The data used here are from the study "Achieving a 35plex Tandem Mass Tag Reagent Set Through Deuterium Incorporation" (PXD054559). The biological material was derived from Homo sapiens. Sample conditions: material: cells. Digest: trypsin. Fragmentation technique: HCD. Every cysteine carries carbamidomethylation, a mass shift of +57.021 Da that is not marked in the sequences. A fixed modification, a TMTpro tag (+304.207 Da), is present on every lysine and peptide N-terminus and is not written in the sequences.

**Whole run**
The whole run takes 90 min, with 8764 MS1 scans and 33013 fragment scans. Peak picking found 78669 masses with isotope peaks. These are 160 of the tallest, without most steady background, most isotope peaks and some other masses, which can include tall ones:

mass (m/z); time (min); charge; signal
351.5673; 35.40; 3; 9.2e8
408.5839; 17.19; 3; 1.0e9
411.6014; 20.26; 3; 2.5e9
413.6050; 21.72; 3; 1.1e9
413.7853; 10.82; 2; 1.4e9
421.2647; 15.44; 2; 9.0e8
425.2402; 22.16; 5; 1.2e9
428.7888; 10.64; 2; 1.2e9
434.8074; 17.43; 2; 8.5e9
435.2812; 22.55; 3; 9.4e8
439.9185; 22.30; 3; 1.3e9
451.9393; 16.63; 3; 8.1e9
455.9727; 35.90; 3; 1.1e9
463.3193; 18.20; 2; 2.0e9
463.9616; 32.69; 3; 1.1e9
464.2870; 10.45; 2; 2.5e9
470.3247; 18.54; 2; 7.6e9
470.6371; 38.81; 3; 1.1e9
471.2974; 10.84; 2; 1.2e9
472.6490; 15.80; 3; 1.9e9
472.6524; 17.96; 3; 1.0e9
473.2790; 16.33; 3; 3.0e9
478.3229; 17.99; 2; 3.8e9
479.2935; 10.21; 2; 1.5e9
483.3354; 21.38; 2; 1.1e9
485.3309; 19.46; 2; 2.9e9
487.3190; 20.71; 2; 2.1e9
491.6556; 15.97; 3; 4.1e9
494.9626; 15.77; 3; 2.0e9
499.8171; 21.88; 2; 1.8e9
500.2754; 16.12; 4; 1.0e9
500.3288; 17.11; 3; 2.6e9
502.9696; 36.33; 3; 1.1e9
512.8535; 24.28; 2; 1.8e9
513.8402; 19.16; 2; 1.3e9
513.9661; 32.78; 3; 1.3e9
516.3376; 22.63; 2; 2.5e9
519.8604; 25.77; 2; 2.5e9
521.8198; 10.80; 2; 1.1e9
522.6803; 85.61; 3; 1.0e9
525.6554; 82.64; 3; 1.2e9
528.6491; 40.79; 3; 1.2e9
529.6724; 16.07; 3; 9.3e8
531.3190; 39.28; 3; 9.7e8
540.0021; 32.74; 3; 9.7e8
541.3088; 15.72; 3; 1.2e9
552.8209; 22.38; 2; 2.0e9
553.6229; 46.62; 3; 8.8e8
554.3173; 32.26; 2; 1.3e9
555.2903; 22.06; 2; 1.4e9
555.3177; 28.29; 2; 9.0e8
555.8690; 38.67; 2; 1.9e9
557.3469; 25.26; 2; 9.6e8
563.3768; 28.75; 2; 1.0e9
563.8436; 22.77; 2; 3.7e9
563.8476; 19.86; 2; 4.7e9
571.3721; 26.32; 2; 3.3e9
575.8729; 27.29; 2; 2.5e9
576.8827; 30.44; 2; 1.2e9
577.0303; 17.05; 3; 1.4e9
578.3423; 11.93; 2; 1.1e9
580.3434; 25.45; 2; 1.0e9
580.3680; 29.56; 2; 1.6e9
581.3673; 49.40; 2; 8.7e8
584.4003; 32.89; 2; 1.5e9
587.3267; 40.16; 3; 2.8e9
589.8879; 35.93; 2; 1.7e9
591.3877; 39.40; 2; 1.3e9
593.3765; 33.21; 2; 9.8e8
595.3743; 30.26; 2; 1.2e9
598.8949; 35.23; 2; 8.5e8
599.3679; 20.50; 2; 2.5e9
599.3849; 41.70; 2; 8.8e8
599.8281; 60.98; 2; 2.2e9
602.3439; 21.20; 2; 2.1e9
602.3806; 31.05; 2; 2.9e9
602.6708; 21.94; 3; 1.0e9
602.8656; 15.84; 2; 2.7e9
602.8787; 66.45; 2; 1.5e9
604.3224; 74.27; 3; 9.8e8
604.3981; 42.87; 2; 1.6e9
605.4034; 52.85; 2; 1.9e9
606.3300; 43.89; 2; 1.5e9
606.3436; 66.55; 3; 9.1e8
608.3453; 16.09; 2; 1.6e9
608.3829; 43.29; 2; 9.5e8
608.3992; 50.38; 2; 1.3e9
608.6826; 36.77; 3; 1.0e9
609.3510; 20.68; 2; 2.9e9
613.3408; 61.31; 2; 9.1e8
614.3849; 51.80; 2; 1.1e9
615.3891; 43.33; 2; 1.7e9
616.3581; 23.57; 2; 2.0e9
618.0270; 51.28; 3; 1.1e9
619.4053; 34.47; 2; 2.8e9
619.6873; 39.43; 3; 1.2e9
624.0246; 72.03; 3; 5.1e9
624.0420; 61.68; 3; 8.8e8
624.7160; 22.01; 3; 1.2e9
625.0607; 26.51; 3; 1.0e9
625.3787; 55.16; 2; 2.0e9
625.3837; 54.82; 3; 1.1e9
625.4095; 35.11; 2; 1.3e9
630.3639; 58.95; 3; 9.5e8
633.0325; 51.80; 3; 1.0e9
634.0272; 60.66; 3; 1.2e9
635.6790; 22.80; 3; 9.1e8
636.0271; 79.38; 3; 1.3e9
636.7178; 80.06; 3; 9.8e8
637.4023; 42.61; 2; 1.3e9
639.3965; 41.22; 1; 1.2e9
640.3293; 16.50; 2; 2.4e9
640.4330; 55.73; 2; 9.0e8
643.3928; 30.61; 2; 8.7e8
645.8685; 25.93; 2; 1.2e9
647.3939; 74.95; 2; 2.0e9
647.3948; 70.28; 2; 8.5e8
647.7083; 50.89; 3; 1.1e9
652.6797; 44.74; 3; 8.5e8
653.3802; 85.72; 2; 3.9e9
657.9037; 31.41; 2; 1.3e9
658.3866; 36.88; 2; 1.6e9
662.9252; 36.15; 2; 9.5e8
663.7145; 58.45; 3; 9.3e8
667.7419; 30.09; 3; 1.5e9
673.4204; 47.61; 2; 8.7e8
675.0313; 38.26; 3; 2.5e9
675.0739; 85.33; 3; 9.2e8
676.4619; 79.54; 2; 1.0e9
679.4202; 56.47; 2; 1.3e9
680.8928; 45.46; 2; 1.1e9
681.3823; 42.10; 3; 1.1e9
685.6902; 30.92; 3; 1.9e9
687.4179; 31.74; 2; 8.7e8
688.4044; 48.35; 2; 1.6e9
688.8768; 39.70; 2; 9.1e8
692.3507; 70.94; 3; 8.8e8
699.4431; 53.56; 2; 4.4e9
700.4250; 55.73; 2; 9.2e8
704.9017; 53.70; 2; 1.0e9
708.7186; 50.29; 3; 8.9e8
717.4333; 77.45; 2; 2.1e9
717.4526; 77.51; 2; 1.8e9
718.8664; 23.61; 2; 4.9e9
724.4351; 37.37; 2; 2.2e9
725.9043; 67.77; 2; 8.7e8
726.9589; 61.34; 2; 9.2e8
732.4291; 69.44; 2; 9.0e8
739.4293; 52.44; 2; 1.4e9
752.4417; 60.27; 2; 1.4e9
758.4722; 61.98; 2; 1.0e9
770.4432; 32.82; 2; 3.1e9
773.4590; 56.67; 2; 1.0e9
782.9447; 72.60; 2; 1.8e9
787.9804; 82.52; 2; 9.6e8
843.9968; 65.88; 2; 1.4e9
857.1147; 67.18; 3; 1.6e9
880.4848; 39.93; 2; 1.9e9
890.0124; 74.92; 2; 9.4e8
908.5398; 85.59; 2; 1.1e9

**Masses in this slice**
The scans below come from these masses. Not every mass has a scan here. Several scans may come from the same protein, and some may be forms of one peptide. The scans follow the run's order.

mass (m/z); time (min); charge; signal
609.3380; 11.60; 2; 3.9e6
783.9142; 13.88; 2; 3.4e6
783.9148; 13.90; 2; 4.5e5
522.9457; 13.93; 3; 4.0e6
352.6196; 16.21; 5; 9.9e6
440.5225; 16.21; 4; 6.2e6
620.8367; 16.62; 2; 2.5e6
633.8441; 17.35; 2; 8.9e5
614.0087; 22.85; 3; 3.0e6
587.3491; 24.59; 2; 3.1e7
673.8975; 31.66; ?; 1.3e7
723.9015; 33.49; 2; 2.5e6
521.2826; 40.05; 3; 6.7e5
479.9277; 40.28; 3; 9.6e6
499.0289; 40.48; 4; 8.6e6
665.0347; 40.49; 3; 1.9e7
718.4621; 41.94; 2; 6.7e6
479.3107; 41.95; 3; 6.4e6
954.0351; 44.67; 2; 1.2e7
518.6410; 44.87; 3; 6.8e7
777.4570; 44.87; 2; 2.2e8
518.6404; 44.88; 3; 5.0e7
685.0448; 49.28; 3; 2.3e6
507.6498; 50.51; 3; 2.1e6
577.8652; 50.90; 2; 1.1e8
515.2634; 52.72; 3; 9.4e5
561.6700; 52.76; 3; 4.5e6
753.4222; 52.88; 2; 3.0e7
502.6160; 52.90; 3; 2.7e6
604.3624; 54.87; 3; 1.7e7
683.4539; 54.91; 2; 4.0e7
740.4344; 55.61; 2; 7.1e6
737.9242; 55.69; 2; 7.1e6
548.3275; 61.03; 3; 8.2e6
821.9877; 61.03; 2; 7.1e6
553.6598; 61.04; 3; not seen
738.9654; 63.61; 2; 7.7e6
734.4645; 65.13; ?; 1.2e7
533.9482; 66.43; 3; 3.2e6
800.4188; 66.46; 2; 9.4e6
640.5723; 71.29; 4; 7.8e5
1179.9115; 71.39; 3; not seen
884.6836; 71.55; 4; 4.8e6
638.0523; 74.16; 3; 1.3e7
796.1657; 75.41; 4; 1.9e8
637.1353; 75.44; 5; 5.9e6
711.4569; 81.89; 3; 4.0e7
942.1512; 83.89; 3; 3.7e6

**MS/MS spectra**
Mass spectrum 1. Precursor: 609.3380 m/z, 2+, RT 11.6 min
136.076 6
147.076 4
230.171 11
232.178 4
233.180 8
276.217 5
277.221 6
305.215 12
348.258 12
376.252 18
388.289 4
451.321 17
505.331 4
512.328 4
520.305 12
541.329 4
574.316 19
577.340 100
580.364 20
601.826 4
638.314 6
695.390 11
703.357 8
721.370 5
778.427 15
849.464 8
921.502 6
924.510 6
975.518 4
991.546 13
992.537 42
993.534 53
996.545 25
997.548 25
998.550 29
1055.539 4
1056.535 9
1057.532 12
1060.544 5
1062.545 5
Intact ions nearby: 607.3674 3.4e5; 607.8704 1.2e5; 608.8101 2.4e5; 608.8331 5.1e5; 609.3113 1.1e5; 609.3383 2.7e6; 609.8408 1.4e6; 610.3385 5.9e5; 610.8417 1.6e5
Peak annotations: none made
Hits: no reliable match

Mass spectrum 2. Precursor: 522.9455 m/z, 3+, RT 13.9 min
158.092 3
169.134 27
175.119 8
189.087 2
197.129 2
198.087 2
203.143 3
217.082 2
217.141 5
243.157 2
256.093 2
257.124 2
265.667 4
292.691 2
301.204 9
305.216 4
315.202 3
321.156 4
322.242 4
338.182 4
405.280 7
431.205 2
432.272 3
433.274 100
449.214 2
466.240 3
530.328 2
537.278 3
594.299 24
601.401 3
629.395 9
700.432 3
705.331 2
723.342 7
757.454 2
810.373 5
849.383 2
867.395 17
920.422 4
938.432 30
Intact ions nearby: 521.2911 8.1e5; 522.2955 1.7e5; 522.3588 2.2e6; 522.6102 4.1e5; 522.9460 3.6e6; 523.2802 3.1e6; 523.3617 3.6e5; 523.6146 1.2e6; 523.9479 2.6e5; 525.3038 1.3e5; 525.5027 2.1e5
Peak annotations: 175.12 = y1, 338.18 = y2, 466.24 = y3, 537.28 = y4, 594.30 = y5, 723.34 = y6, 810.37 = y7, 867.40 = y8, 938.43 = y9, 433.27 = b1, 530.33 = b2, 629.40 = b3, 700.43 = b4, 757.45 = b5, 158.09 = y1-NH3, 321.16 = y2-NH3, 449.21 = y3-NH3, 705.33 = y6-H2O, 849.38 = y8-H2O, 920.42 = y9-H2O, 405.28 = a1, 601.40 = a3, 169.13 = internal PV-CO, 189.09 = internal SE-CO, 197.13 = internal PV, 217.08 = internal SE, 257.12 = internal GAQ, 305.22 = intact tag
Hits:
  QPVAGSEGAQYR [0.99]

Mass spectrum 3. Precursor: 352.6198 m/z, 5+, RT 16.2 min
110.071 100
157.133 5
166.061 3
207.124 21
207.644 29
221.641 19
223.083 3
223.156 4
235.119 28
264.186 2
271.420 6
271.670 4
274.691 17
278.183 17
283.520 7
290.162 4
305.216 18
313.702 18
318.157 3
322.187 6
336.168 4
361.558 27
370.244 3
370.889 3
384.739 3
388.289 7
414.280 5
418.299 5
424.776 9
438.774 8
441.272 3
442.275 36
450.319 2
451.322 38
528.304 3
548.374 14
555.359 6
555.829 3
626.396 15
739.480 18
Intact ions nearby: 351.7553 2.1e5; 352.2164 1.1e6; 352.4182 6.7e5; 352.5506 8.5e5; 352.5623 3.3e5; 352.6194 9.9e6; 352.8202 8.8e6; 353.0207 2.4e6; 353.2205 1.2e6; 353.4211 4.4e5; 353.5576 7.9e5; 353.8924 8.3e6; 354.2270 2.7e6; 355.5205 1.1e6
Peak annotations: 451.32 = y1, 548.37 = y2, 274.69 = y2^2+, 442.28 = b1, 221.64 = b1^2+, 555.36 = b2, 278.18 = b2^2+, 626.40 = b3, 313.70 = b3^2+, 739.48 = b4, 370.24 = b4^2+, 438.77 = b5^2+, 555.83 = b7^2+, 370.89 = b7^3+, 384.74 = y4-H2O^2+, 414.28 = a1, 207.12 = internal HP-CO, 235.12 = internal HP, 318.16 = internal PHT-H2O, 322.19 = internal ALH, 336.17 = internal PHT, 110.07 = H immonium, 305.22 = intact tag
Hits:
  HLALHPHTPK [0.99]

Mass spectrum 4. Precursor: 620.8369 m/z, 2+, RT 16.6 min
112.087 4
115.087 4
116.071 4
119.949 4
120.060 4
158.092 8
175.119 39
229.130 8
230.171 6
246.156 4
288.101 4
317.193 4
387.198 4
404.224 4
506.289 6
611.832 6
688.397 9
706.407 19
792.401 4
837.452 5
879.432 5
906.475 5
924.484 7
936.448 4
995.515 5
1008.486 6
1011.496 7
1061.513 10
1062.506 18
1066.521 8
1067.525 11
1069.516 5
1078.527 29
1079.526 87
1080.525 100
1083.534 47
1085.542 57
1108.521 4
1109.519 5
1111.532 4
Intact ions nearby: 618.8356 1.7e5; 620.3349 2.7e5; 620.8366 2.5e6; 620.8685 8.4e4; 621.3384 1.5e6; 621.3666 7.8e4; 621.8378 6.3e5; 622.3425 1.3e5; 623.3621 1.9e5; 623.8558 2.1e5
Peak annotations: 175.12 = y1, 246.16 = y2, 317.19 = y3, 404.22 = y4, 792.40 = y8, 879.43 = y9, 506.29 = b3, 706.41 = b5, 837.45 = b6, 924.48 = b7, 995.52 = b8, 158.09 = y1-NH3, 229.13 = y2-NH3, 387.20 = y4-NH3, 688.40 = b5-H2O, 906.48 = b7-H2O, 611.83 = precursor-H2O^2+, 112.09 = R-NH3 immonium
Hits:
  GSGLSMSAAR [0.99]

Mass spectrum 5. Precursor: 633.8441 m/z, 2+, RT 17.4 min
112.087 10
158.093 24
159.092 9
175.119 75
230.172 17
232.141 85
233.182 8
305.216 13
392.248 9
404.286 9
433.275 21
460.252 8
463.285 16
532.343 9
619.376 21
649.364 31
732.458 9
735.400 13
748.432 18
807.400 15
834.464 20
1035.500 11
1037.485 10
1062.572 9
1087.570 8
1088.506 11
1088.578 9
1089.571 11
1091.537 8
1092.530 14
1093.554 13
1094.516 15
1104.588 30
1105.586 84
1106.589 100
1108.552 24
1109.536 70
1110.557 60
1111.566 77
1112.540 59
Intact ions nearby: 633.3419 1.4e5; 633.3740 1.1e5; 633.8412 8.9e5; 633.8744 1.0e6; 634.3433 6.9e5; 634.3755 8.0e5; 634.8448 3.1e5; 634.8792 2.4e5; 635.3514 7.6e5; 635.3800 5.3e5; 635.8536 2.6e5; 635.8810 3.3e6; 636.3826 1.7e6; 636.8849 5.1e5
Peak annotations: 175.12 = y1, 392.25 = b1, 463.29 = b2, 649.36 = b3, 748.43 = b4, 158.09 = y1-NH3, 112.09 = R-NH3 immonium, 159.09 = W immonium, 305.22 = intact tag
Hits:
  SAWVSQER [0.99]

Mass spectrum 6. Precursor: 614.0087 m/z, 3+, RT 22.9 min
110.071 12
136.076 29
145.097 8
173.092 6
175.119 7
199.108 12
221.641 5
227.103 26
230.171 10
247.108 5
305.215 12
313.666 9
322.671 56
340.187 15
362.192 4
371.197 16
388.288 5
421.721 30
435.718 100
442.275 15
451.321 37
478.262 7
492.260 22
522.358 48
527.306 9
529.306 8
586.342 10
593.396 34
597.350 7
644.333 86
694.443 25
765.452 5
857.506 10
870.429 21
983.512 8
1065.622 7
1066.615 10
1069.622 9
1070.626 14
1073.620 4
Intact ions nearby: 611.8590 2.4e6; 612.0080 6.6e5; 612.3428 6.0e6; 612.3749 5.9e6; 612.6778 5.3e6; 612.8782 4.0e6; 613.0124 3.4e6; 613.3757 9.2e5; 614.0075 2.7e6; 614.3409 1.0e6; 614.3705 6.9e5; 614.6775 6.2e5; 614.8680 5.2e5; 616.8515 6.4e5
Peak annotations: 451.32 = y1, 522.36 = y2, 593.40 = y3, 694.44 = y4, 857.51 = y5, 442.28 = b1, 221.64 = b1^2+, 529.31 = b2, 644.33 = b3, 322.67 = b3^2+, 371.20 = b4^2+, 870.43 = b5, 435.72 = b5^2+, 983.51 = b6, 492.26 = b6^2+, 313.67 = b3-H2O^2+, 362.19 = b4-H2O^2+, 145.10 = internal TA-CO, 173.09 = internal TA, 199.11 = internal PE-CO, 227.10 = internal PE, 340.19 = internal PEL, 110.07 = H immonium, 136.08 = Y immonium, 305.22 = intact tag
Hits:
  HSDPELYTAAK [0.99]

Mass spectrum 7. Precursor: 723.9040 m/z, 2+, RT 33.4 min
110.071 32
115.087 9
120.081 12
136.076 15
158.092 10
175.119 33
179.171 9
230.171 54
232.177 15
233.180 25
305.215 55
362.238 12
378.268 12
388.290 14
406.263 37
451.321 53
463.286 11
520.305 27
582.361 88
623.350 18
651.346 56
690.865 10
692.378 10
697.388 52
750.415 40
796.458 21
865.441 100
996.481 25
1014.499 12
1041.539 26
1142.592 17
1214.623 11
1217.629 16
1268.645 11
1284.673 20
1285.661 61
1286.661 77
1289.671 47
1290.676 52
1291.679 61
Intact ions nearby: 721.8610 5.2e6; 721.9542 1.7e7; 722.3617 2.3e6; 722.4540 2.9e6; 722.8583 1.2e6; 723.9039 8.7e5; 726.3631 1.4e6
Peak annotations: 451.32 = y1, 582.36 = y2, 697.39 = y3, 796.46 = y4, 1041.54 = y7, 406.26 = b1, 463.29 = b2, 520.31 = b3, 651.35 = b4, 750.42 = b5, 865.44 = b6, 996.48 = b7, 378.27 = a1, 623.35 = a4, 305.22 = intact tag
Hits:
  TGGMVDMK [0.99]

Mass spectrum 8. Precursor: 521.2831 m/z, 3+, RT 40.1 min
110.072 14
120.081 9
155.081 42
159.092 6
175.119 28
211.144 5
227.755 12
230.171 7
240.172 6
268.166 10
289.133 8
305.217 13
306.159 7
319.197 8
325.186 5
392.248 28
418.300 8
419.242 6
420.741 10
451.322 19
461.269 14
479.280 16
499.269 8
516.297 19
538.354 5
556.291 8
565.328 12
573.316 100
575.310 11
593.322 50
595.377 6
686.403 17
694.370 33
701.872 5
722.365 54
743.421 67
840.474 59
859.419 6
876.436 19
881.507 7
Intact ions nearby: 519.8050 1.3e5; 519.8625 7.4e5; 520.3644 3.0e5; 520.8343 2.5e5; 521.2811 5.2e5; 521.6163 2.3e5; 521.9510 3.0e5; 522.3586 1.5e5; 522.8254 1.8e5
Peak annotations: 175.12 = y1, 306.16 = y2, 419.24 = y3, 516.30 = y4, 573.32 = y5, 686.40 = y6, 743.42 = y7, 840.47 = y8, 420.74 = y8^2+, 392.25 = b1, 479.28 = b2, 593.32 = b3, 722.37 = b4, 876.44 = b6, 289.13 = y2-NH3, 499.27 = y4-NH3, 556.29 = y5-NH3, 461.27 = b2-H2O, 575.31 = b3-H2O, 859.42 = b6-NH3, 565.33 = a3, 694.37 = a4, 155.08 = internal PG, 211.14 = internal PL, 268.17 = internal PGI, 325.19 = internal PGIG
Hits:
  SSNEPGIGPLMR [0.99]

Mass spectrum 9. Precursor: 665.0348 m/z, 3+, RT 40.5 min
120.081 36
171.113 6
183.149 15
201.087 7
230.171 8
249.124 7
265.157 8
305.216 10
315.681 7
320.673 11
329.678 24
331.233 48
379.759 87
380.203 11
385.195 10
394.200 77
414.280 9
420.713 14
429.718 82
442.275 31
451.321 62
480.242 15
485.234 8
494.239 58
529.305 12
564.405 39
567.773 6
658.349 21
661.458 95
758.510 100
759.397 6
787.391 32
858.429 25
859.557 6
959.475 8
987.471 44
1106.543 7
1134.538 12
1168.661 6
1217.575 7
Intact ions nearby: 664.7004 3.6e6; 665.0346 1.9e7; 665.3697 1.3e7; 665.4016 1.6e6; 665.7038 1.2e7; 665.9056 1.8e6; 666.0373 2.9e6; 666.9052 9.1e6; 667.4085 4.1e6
Peak annotations: 451.32 = y1, 564.41 = y2, 661.46 = y3, 331.23 = y3^2+, 758.51 = y4, 379.76 = y4^2+, 859.56 = y5, 442.28 = b1, 529.31 = b2, 265.16 = b2^2+, 658.35 = b3, 329.68 = b3^2+, 787.39 = b4, 394.20 = b4^2+, 858.43 = b5, 429.72 = b5^2+, 987.47 = b6, 494.24 = b6^2+, 1134.54 = b7, 567.77 = b7^2+, 320.67 = b3-H2O^2+, 385.20 = b4-H2O^2+, 420.71 = b5-H2O^2+, 485.23 = b6-H2O^2+, 1217.58 = b8-H2O, 414.28 = a1, 759.40 = a4, 959.48 = a6, 1106.54 = a7, 201.09 = internal EA, 249.12 = internal FT, 120.08 = F immonium, 305.22 = intact tag
Hits:
  HSEEAEFTPPLK [0.99]

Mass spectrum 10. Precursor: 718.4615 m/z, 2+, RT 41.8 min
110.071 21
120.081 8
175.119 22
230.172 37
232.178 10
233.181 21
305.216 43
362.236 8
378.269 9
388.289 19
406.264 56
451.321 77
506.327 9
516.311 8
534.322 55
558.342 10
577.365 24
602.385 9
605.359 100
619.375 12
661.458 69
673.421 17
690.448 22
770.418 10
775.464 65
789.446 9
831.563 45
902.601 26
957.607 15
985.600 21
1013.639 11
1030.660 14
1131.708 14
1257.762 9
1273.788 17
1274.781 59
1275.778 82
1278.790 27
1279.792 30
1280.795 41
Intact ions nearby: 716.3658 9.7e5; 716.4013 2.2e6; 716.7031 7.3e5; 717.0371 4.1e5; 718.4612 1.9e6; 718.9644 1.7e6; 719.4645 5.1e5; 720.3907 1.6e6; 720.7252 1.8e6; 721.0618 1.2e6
Peak annotations: 451.32 = y1, 661.46 = y3, 831.56 = y5, 902.60 = y6, 1030.66 = y7, 406.26 = b1, 534.32 = b2, 605.36 = b3, 775.46 = b5, 985.60 = b7, 1013.64 = y7-NH3, 516.31 = b2-H2O, 378.27 = a1, 506.33 = a2, 577.37 = a3, 957.61 = a7, 305.22 = intact tag
Hits:
  TQALGPLK [0.98]

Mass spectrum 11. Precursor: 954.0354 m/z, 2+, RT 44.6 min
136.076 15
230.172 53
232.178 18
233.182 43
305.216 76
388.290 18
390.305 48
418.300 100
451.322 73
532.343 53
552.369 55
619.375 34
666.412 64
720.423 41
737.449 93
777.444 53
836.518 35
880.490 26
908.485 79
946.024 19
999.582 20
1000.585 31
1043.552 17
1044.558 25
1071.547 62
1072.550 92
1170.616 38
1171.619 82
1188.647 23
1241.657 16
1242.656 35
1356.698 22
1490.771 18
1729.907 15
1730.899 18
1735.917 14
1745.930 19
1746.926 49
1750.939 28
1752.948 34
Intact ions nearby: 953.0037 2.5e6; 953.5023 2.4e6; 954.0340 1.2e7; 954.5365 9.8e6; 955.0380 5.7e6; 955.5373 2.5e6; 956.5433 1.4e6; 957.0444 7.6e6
Peak annotations: 451.32 = y1, 552.37 = y2, 666.41 = y3, 737.45 = y4, 836.52 = y5, 999.58 = y6, 418.30 = b1, 532.34 = b2, 619.38 = b3, 720.42 = b4, 777.44 = b5, 908.49 = b6, 1071.55 = b7, 1170.62 = b8, 1241.66 = b9, 390.31 = a1, 880.49 = a6, 1043.55 = a7, 136.08 = Y immonium, 305.22 = intact tag
Hits:
  LNSTGMYVANTK [0.99]

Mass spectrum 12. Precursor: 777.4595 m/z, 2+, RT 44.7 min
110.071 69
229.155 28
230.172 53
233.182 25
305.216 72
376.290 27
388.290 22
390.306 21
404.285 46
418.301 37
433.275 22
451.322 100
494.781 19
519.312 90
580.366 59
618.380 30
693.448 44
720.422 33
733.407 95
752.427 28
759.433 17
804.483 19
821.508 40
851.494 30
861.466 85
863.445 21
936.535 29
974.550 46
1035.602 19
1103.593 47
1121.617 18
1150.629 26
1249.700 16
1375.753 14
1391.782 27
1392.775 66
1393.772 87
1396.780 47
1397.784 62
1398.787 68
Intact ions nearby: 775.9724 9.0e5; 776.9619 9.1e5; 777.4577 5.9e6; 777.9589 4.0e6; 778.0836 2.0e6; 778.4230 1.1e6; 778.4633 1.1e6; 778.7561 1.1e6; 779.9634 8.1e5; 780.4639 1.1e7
Peak annotations: 451.32 = y1, 580.37 = y2, 693.45 = y3, 821.51 = y4, 936.54 = y5, 1035.60 = y6, 1150.63 = y7, 404.29 = b1, 519.31 = b2, 618.38 = b3, 733.41 = b4, 861.47 = b5, 974.55 = b6, 1103.59 = b7, 804.48 = y4-NH3, 376.29 = a1, 305.22 = intact tag
Hits:
  VDVDQLEK [0.99]

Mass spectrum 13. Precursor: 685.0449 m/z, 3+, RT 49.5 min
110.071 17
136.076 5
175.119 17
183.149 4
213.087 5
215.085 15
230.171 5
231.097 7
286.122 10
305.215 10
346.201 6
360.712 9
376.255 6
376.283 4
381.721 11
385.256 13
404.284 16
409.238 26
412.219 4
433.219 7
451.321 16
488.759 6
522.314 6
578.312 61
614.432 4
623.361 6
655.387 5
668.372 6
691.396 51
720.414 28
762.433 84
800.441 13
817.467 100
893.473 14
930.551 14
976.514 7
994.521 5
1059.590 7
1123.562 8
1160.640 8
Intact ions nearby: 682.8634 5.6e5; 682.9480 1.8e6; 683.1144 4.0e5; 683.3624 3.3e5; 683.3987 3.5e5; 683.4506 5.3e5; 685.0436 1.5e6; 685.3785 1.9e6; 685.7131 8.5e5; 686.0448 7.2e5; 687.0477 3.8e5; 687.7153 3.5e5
Peak annotations: 175.12 = y1, 385.26 = y3, 522.31 = y4, 623.36 = y5, 720.41 = y6, 360.71 = y6^2+, 817.47 = y7, 409.24 = y7^2+, 930.55 = y8, 1059.59 = y9, 1160.64 = y10, 376.26 = b1, 578.31 = b3, 691.40 = b4, 762.43 = b5, 893.47 = b6, 994.52 = b7, 1123.56 = b8, 800.44 = y7-NH3, 976.51 = b7-H2O, 213.09 = internal TE-H2O, 231.10 = internal TE, 433.22 = internal PPTH, 110.07 = H immonium, 305.22 = intact tag
Hits:
  ASDIAMTELPPTHPIR [0.99]

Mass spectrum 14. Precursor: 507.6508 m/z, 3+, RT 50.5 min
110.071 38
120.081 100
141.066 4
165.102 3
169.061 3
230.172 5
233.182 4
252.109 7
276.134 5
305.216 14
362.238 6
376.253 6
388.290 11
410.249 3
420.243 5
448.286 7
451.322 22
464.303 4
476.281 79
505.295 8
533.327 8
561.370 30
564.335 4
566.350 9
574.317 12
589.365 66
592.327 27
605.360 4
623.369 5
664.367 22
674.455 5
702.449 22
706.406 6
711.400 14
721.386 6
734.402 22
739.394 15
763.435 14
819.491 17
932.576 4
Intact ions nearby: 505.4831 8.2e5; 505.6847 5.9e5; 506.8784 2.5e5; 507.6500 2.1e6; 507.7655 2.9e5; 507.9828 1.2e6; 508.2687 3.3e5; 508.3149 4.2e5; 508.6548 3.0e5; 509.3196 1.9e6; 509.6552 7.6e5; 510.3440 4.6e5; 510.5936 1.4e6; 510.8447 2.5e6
Peak annotations: 451.32 = y1, 566.35 = y2, 623.37 = y3, 706.41 = y4, 819.49 = y5, 410.25 = y5^2+, 932.58 = y6, 362.24 = b1, 476.28 = b2, 589.37 = b3, 702.45 = b4, 605.36 = y3-H2O, 448.29 = a2, 561.37 = a3, 674.46 = a4, 141.07 = internal T[Dehydrated]G, 305.22 = intact tag
Hits:
  GNLLLT[Dehydrated]GDK [0.90]

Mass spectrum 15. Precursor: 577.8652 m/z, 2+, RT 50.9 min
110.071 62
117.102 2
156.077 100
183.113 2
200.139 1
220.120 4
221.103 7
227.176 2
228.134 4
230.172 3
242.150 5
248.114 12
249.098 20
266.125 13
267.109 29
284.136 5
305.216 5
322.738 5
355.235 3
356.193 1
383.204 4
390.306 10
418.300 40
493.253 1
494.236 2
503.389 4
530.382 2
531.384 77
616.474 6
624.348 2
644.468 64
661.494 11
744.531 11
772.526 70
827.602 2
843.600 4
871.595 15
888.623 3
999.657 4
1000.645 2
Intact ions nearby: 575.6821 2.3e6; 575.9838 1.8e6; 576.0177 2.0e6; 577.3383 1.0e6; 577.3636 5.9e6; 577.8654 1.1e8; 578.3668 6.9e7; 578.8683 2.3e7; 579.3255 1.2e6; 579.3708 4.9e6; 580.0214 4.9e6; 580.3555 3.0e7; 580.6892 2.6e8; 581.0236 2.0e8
Peak annotations: 156.08 = y1, 284.14 = y2, 383.20 = y3, 624.35 = y5, 418.30 = b1, 531.38 = b2, 644.47 = b3, 772.53 = b4, 871.60 = b5, 999.66 = b6, 266.13 = y2-H2O, 267.11 = y2-NH3, 493.25 = y4-H2O, 494.24 = y4-NH3, 390.31 = a1, 503.39 = a2, 616.47 = a3, 744.53 = a4, 843.60 = a5, 200.14 = internal QV-CO, 227.18 = internal LL, 228.13 = internal QV, 242.15 = internal LQ, 355.24 = internal LLQ, 356.19 = internal QVQ, 110.07 = H immonium, 305.22 = intact tag
Hits:
  LLLQVQH [0.99]

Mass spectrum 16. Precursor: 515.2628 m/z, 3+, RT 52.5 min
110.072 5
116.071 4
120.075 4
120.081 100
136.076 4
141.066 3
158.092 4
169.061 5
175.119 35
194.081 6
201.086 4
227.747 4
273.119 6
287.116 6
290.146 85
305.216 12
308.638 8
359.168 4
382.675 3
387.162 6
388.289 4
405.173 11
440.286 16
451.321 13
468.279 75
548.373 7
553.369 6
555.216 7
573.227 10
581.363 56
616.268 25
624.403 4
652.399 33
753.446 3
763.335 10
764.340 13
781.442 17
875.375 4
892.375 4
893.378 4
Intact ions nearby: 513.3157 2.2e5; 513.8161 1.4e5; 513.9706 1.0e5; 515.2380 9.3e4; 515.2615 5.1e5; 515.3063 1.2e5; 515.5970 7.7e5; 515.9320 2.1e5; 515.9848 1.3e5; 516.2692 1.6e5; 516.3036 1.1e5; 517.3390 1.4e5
Peak annotations: 175.12 = y1, 290.15 = y2, 387.16 = y3, 273.12 = y5^2+, 616.27 = y6, 308.64 = y6^2+, 763.34 = y7, 892.38 = y8, 468.28 = b1, 581.36 = b2, 652.40 = b3, 781.44 = b4, 158.09 = y1-NH3, 440.29 = a1, 553.37 = a2, 624.40 = a3, 753.45 = a4, 201.09 = internal AE, 120.08 = F immonium, 136.08 = Y immonium, 305.22 = intact tag, 893.38 = y8 iso1
Hits:
  YLAEFATGN[Ammonia-loss]DR [0.65]

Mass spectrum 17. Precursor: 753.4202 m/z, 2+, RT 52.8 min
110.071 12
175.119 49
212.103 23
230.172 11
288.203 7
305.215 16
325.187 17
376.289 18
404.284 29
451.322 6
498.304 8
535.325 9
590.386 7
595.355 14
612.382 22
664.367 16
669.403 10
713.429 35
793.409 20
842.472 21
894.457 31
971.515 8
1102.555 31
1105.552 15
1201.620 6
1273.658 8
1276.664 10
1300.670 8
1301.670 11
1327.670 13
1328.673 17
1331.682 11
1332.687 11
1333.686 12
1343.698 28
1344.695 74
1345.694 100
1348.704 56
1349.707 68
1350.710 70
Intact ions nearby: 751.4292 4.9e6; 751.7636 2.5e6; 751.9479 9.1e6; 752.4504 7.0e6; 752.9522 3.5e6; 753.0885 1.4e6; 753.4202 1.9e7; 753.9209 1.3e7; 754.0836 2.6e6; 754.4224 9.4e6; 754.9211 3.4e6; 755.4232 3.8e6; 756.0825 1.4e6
Peak annotations: 175.12 = y1, 288.20 = y2, 612.38 = y5, 713.43 = y6, 842.47 = y7, 971.52 = y8, 1102.56 = y9, 404.28 = b1, 535.33 = b2, 664.37 = b3, 793.41 = b4, 894.46 = b5, 1105.55 = b7, 498.30 = y4-NH3, 595.36 = y5-NH3, 376.29 = a1, 325.19 = internal PNI, 305.22 = intact tag
Hits:
  VMEETPNILR [0.99]

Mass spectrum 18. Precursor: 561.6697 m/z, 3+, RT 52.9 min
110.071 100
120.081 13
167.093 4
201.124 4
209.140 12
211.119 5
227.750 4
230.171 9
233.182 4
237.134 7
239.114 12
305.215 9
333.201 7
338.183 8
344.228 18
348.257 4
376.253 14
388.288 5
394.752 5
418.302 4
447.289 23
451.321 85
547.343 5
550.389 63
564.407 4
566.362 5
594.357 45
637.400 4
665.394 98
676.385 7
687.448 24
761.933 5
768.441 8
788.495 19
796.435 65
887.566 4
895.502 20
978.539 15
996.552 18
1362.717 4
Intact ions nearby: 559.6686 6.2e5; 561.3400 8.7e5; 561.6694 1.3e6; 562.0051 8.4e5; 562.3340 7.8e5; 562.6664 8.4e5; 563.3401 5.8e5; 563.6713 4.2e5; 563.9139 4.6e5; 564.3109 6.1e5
Peak annotations: 451.32 = y1, 550.39 = y2, 687.45 = y3, 344.23 = y3^2+, 788.50 = y4, 394.75 = y4^2+, 887.57 = y5, 376.25 = b1, 447.29 = b2, 594.36 = b3, 665.39 = b4, 796.44 = b5, 895.50 = b6, 996.55 = b7, 978.54 = b7-H2O, 348.26 = a1, 566.36 = a3, 637.40 = a4, 768.44 = a5, 201.12 = internal VT, 209.14 = internal HV-CO, 211.12 = internal TH-CO, 237.13 = internal HV, 239.11 = internal TH, 338.18 = internal VTH, 110.07 = H immonium, 120.08 = F immonium, 305.22 = intact tag
Hits:
  AAFAMVTHVK [0.99]

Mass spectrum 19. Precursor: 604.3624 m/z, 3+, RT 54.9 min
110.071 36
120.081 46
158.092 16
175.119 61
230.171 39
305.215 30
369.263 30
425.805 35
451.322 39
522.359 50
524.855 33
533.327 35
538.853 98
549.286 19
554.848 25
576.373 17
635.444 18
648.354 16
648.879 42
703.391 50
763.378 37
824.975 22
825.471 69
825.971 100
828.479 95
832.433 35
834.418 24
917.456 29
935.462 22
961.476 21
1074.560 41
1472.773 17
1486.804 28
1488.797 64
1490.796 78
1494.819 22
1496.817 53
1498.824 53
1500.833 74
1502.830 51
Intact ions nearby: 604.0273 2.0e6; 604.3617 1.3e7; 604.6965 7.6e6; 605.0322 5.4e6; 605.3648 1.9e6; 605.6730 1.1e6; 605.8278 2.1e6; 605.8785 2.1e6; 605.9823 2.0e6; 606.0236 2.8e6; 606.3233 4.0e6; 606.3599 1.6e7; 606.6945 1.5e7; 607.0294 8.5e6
Peak annotations: 175.12 = y1, 703.39 = y6, 832.43 = y7, 961.48 = y8, 1074.56 = y9, 369.26 = b1^2+, 425.81 = b2^2+, 554.85 = b4^2+, 648.88 = b6^2+, 158.09 = y1-NH3, 305.22 = intact tag
Hits:
  KLEEMGLNLR [0.99]

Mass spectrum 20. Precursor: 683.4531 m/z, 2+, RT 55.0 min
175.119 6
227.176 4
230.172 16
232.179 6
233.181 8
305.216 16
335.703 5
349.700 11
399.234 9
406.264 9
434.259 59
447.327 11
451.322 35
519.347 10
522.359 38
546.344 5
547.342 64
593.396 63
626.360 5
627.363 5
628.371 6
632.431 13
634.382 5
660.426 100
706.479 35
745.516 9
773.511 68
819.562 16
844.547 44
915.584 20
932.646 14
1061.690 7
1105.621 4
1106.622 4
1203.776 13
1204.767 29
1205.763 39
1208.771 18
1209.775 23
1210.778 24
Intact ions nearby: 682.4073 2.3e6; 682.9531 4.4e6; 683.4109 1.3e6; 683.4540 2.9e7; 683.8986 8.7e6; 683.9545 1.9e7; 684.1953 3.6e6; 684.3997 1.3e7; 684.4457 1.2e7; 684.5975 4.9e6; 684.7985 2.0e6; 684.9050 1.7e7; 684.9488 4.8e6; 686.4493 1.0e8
Peak annotations: 451.32 = y1, 522.36 = y2, 593.40 = y3, 706.48 = y4, 819.56 = y5, 932.65 = y6, 434.26 = b1, 547.34 = b2, 660.43 = b3, 773.51 = b4, 844.55 = b5, 915.58 = b6, 406.26 = a1, 519.35 = a2, 632.43 = a3, 745.52 = a4, 227.18 = internal LL, 305.22 = intact tag
Hits:
  ELLIAAK [0.70]
  EILLAAK [0.25]

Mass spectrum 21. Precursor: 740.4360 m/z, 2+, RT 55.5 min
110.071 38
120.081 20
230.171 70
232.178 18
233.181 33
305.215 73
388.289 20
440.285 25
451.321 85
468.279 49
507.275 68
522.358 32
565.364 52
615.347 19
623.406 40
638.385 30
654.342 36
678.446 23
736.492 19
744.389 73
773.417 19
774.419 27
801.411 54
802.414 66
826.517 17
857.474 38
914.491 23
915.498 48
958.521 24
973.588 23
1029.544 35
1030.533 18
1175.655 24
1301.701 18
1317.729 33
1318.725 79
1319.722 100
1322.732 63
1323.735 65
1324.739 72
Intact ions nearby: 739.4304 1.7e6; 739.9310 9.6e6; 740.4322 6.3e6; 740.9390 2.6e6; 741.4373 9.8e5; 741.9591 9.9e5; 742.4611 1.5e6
Peak annotations: 451.32 = y1, 522.36 = y2, 623.41 = y3, 736.49 = y4, 468.28 = b1, 615.35 = b2, 744.39 = b3, 857.47 = b4, 958.52 = b5, 440.29 = a1, 120.08 = F immonium, 305.22 = intact tag
Hits:
  YFEITAK [0.90]

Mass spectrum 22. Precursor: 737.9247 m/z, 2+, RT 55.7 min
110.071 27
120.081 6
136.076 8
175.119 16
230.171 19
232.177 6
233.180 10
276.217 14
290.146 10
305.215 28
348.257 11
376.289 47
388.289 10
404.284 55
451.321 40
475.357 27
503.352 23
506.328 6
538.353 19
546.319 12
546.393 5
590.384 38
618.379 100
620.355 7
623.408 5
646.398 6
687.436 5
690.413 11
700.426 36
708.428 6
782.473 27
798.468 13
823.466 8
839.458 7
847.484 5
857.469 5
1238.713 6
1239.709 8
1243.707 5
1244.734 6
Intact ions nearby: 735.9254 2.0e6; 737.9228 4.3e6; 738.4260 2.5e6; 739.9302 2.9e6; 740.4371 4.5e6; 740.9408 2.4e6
Peak annotations: none made
Hits: no confident match

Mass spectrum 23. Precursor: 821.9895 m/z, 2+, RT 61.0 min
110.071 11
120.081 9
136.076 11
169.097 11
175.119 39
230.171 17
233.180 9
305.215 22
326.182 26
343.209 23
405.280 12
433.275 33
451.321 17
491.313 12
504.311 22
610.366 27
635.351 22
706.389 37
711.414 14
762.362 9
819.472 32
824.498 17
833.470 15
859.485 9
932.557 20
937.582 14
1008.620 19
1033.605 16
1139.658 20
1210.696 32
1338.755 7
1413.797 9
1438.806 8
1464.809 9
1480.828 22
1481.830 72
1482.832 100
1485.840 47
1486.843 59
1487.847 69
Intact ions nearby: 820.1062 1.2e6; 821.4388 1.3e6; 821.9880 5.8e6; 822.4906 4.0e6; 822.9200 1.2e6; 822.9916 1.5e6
Peak annotations: 175.12 = y1, 343.21 = y3, 610.37 = y6, 711.41 = y7, 824.50 = y8, 937.58 = y9, 1008.62 = y10, 1139.66 = y11, 1210.70 = y12, 433.28 = b1, 504.31 = b2, 635.35 = b3, 706.39 = b4, 819.47 = b5, 932.56 = b6, 1033.61 = b7, 326.18 = y3-NH3, 405.28 = a1, 169.10 = internal PA, 305.22 = intact tag
Hits:
  QAMAILTPAVPAR [0.99]

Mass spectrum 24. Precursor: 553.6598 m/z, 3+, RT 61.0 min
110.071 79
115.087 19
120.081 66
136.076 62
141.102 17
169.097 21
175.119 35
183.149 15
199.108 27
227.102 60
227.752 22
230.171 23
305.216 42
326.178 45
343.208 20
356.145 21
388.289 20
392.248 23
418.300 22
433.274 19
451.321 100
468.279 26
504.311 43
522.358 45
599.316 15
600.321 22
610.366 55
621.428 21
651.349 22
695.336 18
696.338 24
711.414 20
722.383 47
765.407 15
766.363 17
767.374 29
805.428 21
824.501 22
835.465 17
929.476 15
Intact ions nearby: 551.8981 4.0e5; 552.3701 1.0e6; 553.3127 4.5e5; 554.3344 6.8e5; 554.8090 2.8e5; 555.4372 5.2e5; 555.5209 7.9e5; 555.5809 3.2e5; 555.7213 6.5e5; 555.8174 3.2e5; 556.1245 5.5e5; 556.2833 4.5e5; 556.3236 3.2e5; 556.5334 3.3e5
Compared with scan 23, this peptide measures about 15.99 Da heavier. The peaks in common include scan 23's b1, b2, y1, y3, y6, y7 and y8. Moved by the same mass: scan 23's b3 to 651.35, b4 to 722.38, b5 to 835.47.
Peak annotations: 175.12 = y1, 343.21 = y3, 610.37 = y6, 711.41 = y7, 824.50 = y8, 433.27 = b1, 504.31 = b2, 651.35 = b3, 722.38 = b4, 835.47 = b5, 326.18 = y3-NH3, 305.22 = intact tag
Hits:
  QAM[Oxidation]AILTPAVPAR [0.99]

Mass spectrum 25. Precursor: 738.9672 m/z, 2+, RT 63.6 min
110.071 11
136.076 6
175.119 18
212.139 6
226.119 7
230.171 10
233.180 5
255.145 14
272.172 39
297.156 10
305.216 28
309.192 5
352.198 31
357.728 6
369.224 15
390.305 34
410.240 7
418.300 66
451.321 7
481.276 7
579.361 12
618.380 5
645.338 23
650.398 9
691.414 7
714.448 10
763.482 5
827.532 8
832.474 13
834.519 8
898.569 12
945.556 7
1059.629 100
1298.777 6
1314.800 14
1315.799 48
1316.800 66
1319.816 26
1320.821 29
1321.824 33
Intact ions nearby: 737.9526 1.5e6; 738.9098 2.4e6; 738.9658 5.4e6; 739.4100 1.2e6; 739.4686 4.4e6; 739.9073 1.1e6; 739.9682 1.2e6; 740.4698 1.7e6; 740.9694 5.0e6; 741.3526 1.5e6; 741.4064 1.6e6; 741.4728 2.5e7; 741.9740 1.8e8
Peak annotations: 175.12 = y1, 272.17 = y2, 369.22 = y3, 579.36 = y5, 650.40 = y6, 763.48 = y7, 834.52 = y8, 1059.63 = y10, 418.30 = b1, 714.45 = b4, 827.53 = b5, 898.57 = b6, 255.15 = y2-NH3, 352.20 = y3-NH3, 945.56 = y9-NH3, 390.31 = a1, 226.12 = internal PQ, 297.16 = internal PQA, 410.24 = internal PQAL, 481.28 = internal PQALA, 305.22 = intact tag
Hits:
  LPQALAPLPPR [0.99]

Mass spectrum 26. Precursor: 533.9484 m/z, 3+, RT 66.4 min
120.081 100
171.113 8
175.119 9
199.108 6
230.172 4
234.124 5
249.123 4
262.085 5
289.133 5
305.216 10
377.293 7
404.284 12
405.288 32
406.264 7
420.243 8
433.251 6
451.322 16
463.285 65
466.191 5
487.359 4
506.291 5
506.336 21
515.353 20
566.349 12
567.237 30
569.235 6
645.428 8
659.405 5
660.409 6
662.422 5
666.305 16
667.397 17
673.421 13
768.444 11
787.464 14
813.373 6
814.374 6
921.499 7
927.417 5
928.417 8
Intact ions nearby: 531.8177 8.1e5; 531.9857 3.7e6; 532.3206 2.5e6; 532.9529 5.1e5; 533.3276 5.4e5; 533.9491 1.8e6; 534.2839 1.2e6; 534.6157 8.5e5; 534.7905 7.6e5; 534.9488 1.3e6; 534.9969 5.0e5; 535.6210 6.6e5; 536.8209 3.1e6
Peak annotations: 175.12 = y1, 466.19 = y3, 567.24 = y4, 666.31 = y5, 813.37 = y6, 927.42 = y7, 406.26 = b1, 463.29 = b2, 673.42 = b4, 787.46 = b5, 289.13 = y2-NH3, 645.43 = a4, 262.09 = internal TC, 120.08 = F immonium, 305.22 = intact tag
Hits:
  TGPLNFVTCMR [0.99]

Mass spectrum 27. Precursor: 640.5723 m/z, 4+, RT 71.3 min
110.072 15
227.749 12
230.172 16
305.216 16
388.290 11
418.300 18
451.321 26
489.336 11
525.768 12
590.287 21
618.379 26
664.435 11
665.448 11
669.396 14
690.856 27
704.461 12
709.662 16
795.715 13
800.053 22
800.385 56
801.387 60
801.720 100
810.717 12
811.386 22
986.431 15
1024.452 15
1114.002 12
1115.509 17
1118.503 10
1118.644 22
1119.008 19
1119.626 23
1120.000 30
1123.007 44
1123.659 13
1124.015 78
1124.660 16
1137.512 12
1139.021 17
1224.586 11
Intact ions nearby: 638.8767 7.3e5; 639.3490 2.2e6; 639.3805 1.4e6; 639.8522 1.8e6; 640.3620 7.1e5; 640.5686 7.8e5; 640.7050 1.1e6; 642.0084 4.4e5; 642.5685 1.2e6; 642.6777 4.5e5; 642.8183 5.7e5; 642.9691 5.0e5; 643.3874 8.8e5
Peak annotations: 451.32 = y1, 669.40 = y3, 525.77 = y6^2+, 590.29 = y7^2+, 418.30 = b1, 489.34 = b2, 618.38 = b3, 690.86 = b9^2+, 305.22 = intact tag
Hits:
  LAEQAERYDEMVESMK and a sodium ion in place of a proton (+21.982 Da), position not fixed by the fragments [0.40]

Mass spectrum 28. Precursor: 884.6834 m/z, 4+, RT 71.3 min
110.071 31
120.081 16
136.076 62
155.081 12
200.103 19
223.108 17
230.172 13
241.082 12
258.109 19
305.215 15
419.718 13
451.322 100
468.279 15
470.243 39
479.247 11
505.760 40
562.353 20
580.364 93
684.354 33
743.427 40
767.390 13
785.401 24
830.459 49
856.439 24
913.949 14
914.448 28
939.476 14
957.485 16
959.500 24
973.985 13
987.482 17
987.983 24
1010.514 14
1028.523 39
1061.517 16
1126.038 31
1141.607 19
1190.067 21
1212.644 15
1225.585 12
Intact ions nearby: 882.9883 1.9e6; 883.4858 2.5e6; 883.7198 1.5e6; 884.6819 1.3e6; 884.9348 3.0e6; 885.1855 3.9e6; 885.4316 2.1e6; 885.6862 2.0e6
Peak annotations: 451.32 = y1, 580.36 = y2, 743.43 = y3, 830.46 = y4, 959.50 = y5, 468.28 = b1, 684.35 = b3, 785.40 = b4, 856.44 = b5, 957.49 = b6, 1028.52 = b7, 1141.61 = b8, 1212.64 = b9, 913.95 = b14^2+, 987.48 = b15^2+, 562.35 = y2-H2O, 767.39 = b4-H2O, 939.48 = b6-H2O, 1010.51 = b7-H2O, 200.10 = internal QA, 258.11 = internal EQ, 110.07 = H immonium, 120.08 = F immonium, 136.08 = Y immonium, 305.22 = intact tag, 914.45 = b14^2+ iso1, 987.98 = b15^2+ iso1
Hits:
  YSETATAIAYEQHGFFEQAQESYEK [0.99]

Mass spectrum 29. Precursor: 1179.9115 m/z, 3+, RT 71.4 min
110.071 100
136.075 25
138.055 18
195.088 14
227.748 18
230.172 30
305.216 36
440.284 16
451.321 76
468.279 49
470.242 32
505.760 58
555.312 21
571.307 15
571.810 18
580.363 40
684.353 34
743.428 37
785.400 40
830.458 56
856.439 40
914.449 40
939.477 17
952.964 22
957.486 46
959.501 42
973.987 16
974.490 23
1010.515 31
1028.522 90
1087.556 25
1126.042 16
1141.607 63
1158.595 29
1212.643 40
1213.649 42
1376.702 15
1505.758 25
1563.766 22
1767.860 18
Peak annotations: 451.32 = y1, 580.36 = y2, 743.43 = y3, 830.46 = y4, 959.50 = y5, 1087.56 = y6, 1158.60 = y7, 468.28 = b1, 555.31 = b2, 684.35 = b3, 785.40 = b4, 856.44 = b5, 957.49 = b6, 1028.52 = b7, 1141.61 = b8, 1212.64 = b9, 939.48 = b6-H2O, 1010.52 = b7-H2O, 440.28 = a1, 195.09 = internal HG, 110.07 = H immonium, 136.08 = Y immonium, 305.22 = intact tag, 1213.65 = b9 iso1
Hits:
  YSETATAIAYEQHGFFEQ[Deamidated]AQESYEK with an M+1 precursor [0.55]
  YSETATAIAYEQ[Deamidated]HGFFEQAQESYEK with an M+1 precursor [0.20]
  YSETATAIAYEQHGFFEQAQESYEK with an M+2 precursor [0.10]

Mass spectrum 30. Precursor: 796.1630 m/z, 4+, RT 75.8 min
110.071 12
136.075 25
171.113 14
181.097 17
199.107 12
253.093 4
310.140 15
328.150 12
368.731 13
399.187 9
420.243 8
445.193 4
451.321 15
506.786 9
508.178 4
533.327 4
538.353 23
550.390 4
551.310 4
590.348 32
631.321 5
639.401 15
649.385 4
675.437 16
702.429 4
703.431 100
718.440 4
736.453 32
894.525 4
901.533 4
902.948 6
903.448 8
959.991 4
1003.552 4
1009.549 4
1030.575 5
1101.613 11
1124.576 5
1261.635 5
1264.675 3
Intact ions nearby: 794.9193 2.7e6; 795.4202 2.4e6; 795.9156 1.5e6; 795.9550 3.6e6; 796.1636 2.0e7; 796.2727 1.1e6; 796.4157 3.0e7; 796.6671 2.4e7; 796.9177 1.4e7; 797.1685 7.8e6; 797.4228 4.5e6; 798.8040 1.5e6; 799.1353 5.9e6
Peak annotations: 451.32 = y1, 538.35 = y2, 639.40 = y3, 736.45 = y4, 368.73 = y4^2+, 894.53 = y6, 1009.55 = y7, 1124.58 = y8, 1261.64 = y9, 631.32 = y9^2+, 902.95 = y14^2+, 420.24 = b1, 533.33 = b2, 590.35 = b3, 703.43 = b4, 901.53 = b6, 1030.58 = b7, 1101.61 = b8, 1264.68 = b9, 718.44 = y4-H2O, 675.44 = a4, 171.11 = internal LG, 181.10 = internal PT-H2O, 199.11 = internal PT, 253.09 = internal HD, 310.14 = internal PTE-H2O, 328.15 = internal PTE, 399.19 = internal PTEA, 445.19 = internal SVEE, 110.07 = H immonium, 136.08 = Y immonium, 903.45 = y14^2+ iso1
Hits:
  DLGLPTEAYISVEEVHDDGTPTSK [0.99]

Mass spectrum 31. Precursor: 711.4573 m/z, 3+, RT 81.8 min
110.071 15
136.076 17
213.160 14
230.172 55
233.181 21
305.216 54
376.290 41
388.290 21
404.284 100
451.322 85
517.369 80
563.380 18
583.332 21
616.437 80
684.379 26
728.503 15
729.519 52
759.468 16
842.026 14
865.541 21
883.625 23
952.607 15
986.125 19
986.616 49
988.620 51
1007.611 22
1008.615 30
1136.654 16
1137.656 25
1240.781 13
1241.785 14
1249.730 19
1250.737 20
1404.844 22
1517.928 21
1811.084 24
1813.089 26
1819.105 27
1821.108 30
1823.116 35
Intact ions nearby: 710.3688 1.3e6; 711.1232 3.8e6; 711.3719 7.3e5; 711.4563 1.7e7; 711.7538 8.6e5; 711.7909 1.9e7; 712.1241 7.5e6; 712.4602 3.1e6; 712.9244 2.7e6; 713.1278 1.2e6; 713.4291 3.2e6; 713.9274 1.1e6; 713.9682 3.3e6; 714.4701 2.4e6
Peak annotations: 451.32 = y1, 883.63 = y2, 563.38 = y4^2+, 1240.78 = y5, 404.28 = b1, 517.37 = b2, 616.44 = b3, 729.52 = b4, 1007.61 = b6, 1136.65 = b7, 1249.73 = b8, 376.29 = a1, 213.16 = internal LV, 136.08 = Y immonium, 305.22 = intact tag, 1241.79 = y5 iso1, 1250.74 = b8 iso1
Hits:
  VLVLYDEIKK [0.50]
  VLVLYDELKK [0.50]

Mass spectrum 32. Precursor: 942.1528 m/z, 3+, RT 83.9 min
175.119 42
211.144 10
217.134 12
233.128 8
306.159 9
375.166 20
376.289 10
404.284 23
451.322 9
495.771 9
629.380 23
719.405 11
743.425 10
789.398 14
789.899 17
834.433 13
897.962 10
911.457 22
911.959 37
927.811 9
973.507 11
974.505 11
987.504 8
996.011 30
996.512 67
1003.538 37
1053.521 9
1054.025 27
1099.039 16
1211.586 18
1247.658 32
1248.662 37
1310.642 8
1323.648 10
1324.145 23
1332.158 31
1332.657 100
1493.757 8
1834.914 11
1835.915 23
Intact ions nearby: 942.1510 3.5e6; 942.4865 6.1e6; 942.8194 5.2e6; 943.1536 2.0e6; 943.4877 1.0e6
Peak annotations: 175.12 = y1, 306.16 = y2, 629.38 = y5, 743.43 = y6, 1003.54 = y8, 1247.66 = y10, 1834.91 = y17, 996.01 = y18^2+, 1053.52 = y19^2+, 404.28 = b1, 719.41 = b3, 834.43 = b4, 495.77 = b5^2+, 789.40 = b12^2+, 911.46 = b14^2+, 987.50 = y18-NH3^2+, 973.51 = b5-NH3, 376.29 = a1, 375.17 = internal PYN, 789.90 = b12^2+ iso1, 911.96 = b14^2+ iso1, 974.51 = b5-NH3 iso1, 996.51 = y18^2+ iso1, 1248.66 = y10 iso1, 1835.92 = y17 iso1
Hits:
  VWEDRPSSAGSTPFPYNPLIMR [0.90]

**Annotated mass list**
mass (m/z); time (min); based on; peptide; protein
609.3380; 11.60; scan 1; no label; -
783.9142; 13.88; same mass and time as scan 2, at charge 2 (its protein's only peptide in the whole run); QPVAGSEGAQYR; TES (rests on one peptide)
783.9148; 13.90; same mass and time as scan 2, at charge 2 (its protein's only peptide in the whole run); QPVAGSEGAQYR; TES (rests on one peptide)
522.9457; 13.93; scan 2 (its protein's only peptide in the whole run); QPVAGSEGAQYR; TES (rests on one peptide)
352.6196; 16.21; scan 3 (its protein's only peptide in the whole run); HLALHPHTPK; TTI1 (rests on one peptide)
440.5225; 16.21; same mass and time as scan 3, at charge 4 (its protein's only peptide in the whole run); HLALHPHTPK; TTI1 (rests on one peptide)
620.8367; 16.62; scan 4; GSGLSMSAAR; NCOR2
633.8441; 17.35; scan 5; SAWVSQER; JMY
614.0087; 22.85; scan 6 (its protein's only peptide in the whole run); HSDPELYTAAK; KBTBD4 (rests on one peptide)
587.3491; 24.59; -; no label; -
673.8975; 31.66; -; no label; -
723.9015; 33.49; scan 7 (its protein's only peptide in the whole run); TGGMVDMK; C9orf78 (rests on one peptide)
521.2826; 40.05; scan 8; SSNEPGIGPLMR; UBR4
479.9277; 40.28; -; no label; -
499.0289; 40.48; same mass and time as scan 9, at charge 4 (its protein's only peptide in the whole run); HSEEAEFTPPLK; POLR1F (rests on one peptide)
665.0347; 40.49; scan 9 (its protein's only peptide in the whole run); HSEEAEFTPPLK; POLR1F (rests on one peptide)
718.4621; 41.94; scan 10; TQALGPLK; NCOR2
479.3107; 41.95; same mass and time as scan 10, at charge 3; TQALGPLK; NCOR2
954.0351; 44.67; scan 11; LNSTGMYVANTK; UBR4
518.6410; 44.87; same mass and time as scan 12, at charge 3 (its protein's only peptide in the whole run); VDVDQLEK; CENPX (rests on one peptide)
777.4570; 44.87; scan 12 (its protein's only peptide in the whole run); VDVDQLEK; CENPX (rests on one peptide)
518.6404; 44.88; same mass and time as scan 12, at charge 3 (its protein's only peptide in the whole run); VDVDQLEK; CENPX (rests on one peptide)
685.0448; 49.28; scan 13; ASDIAMTELPPTHPIR; YWHAE
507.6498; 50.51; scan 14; GNLLLT[Dehydrated]GDK; UBR4
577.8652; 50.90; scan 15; LLLQVQH; SLC25A4 (or a close relative)
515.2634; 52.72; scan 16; YLAEFATGN[Ammonia-loss]DR (uncertain); YWHAE, if the peptide is right
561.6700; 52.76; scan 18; AAFAMVTHVK; TRRAP
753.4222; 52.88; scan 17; VMEETPNILR; RAB11FIP1
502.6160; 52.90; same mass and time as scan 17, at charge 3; VMEETPNILR; RAB11FIP1
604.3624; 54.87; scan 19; KLEEMGLNLR; RAB11FIP1
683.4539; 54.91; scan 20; ELLIAAK (I or L uncertain); TRRAP (or a close relative)
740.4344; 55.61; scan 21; YFEITAK; JMY
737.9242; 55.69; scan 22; no label; -
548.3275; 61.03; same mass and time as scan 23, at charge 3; QAMAILTPAVPAR; TRRAP
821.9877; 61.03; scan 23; QAMAILTPAVPAR; TRRAP
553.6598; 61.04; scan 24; QAM[Oxidation]AILTPAVPAR; TRRAP
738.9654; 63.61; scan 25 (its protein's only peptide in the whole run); LPQALAPLPPR; VPS37B (rests on one peptide)
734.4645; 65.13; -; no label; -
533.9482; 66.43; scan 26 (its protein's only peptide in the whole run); TGPLNFVTCMR; C11orf54 (rests on one peptide)
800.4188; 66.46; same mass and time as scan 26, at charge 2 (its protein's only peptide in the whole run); TGPLNFVTCMR; C11orf54 (rests on one peptide)
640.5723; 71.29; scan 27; LAEQAERYDEMVESMK and a sodium ion in place of a proton (+21.982 Da), position not fixed by the fragments (only a guess); YWHAE, if the peptide is right
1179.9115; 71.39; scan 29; YSETATAIAYEQHGFFEQ[Deamidated]AQESYEK with an M+1 precursor (uncertain); TRRAP
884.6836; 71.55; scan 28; YSETATAIAYEQHGFFEQAQESYEK; TRRAP
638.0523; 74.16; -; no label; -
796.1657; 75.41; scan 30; DLGLPTEAYISVEEVHDDGTPTSK; PSMD7
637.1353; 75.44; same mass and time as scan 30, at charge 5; DLGLPTEAYISVEEVHDDGTPTSK; PSMD7
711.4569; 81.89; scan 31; VLVLYDEIKK (I or L uncertain); SLC25A4 (or a close relative)
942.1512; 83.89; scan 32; VWEDRPSSAGSTPFPYNPLIMR; NCOR2

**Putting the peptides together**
- Scans 4, 10 and 32: 3 peptides of Nuclear receptor corepressor 2 (NCOR2, Q9Y618). These scans cover residues 358-367, 1399-1406 and 2446-2467 of its 2514 residues.
- Scans 5 and 21: 2 peptides of Junction-mediating and -regulatory protein (JMY, Q8N9B5). These scans cover residues 443-449 and 669-676 of its 988 residues.
- Scans 8, 11 and 14: 3 peptides of E3 ubiquitin-protein ligase UBR4 (UBR4, Q5T4S7). These scans cover residues 2321-2332, 4373-4384 and 4583-4591 of its 5183 residues.
- Scans 15 and 31: 2 peptides of ADP/ATP translocase 1 (SLC25A4, P12235). These scans cover residues 34-40 and 287-296 of its 298 residues. Each could also come from a close relative.
- Scans 17 and 19: 2 peptides of Rab11 family-interacting protein 1 (RAB11FIP1, Q6WKZ4). These scans cover residues 790-799 and 1262-1271 of its 1283 residues.
- Scans 18, 20, 23, 24, 28 and 29: 4 peptides of Transformation/transcription domain-associated protein (TRRAP, Q9Y4A5). These scans cover residues 330-336, 1922-1934, 2534-2543 and 2771-2795 of its 3859 residues. 1 of the peptides could also come from a close relative.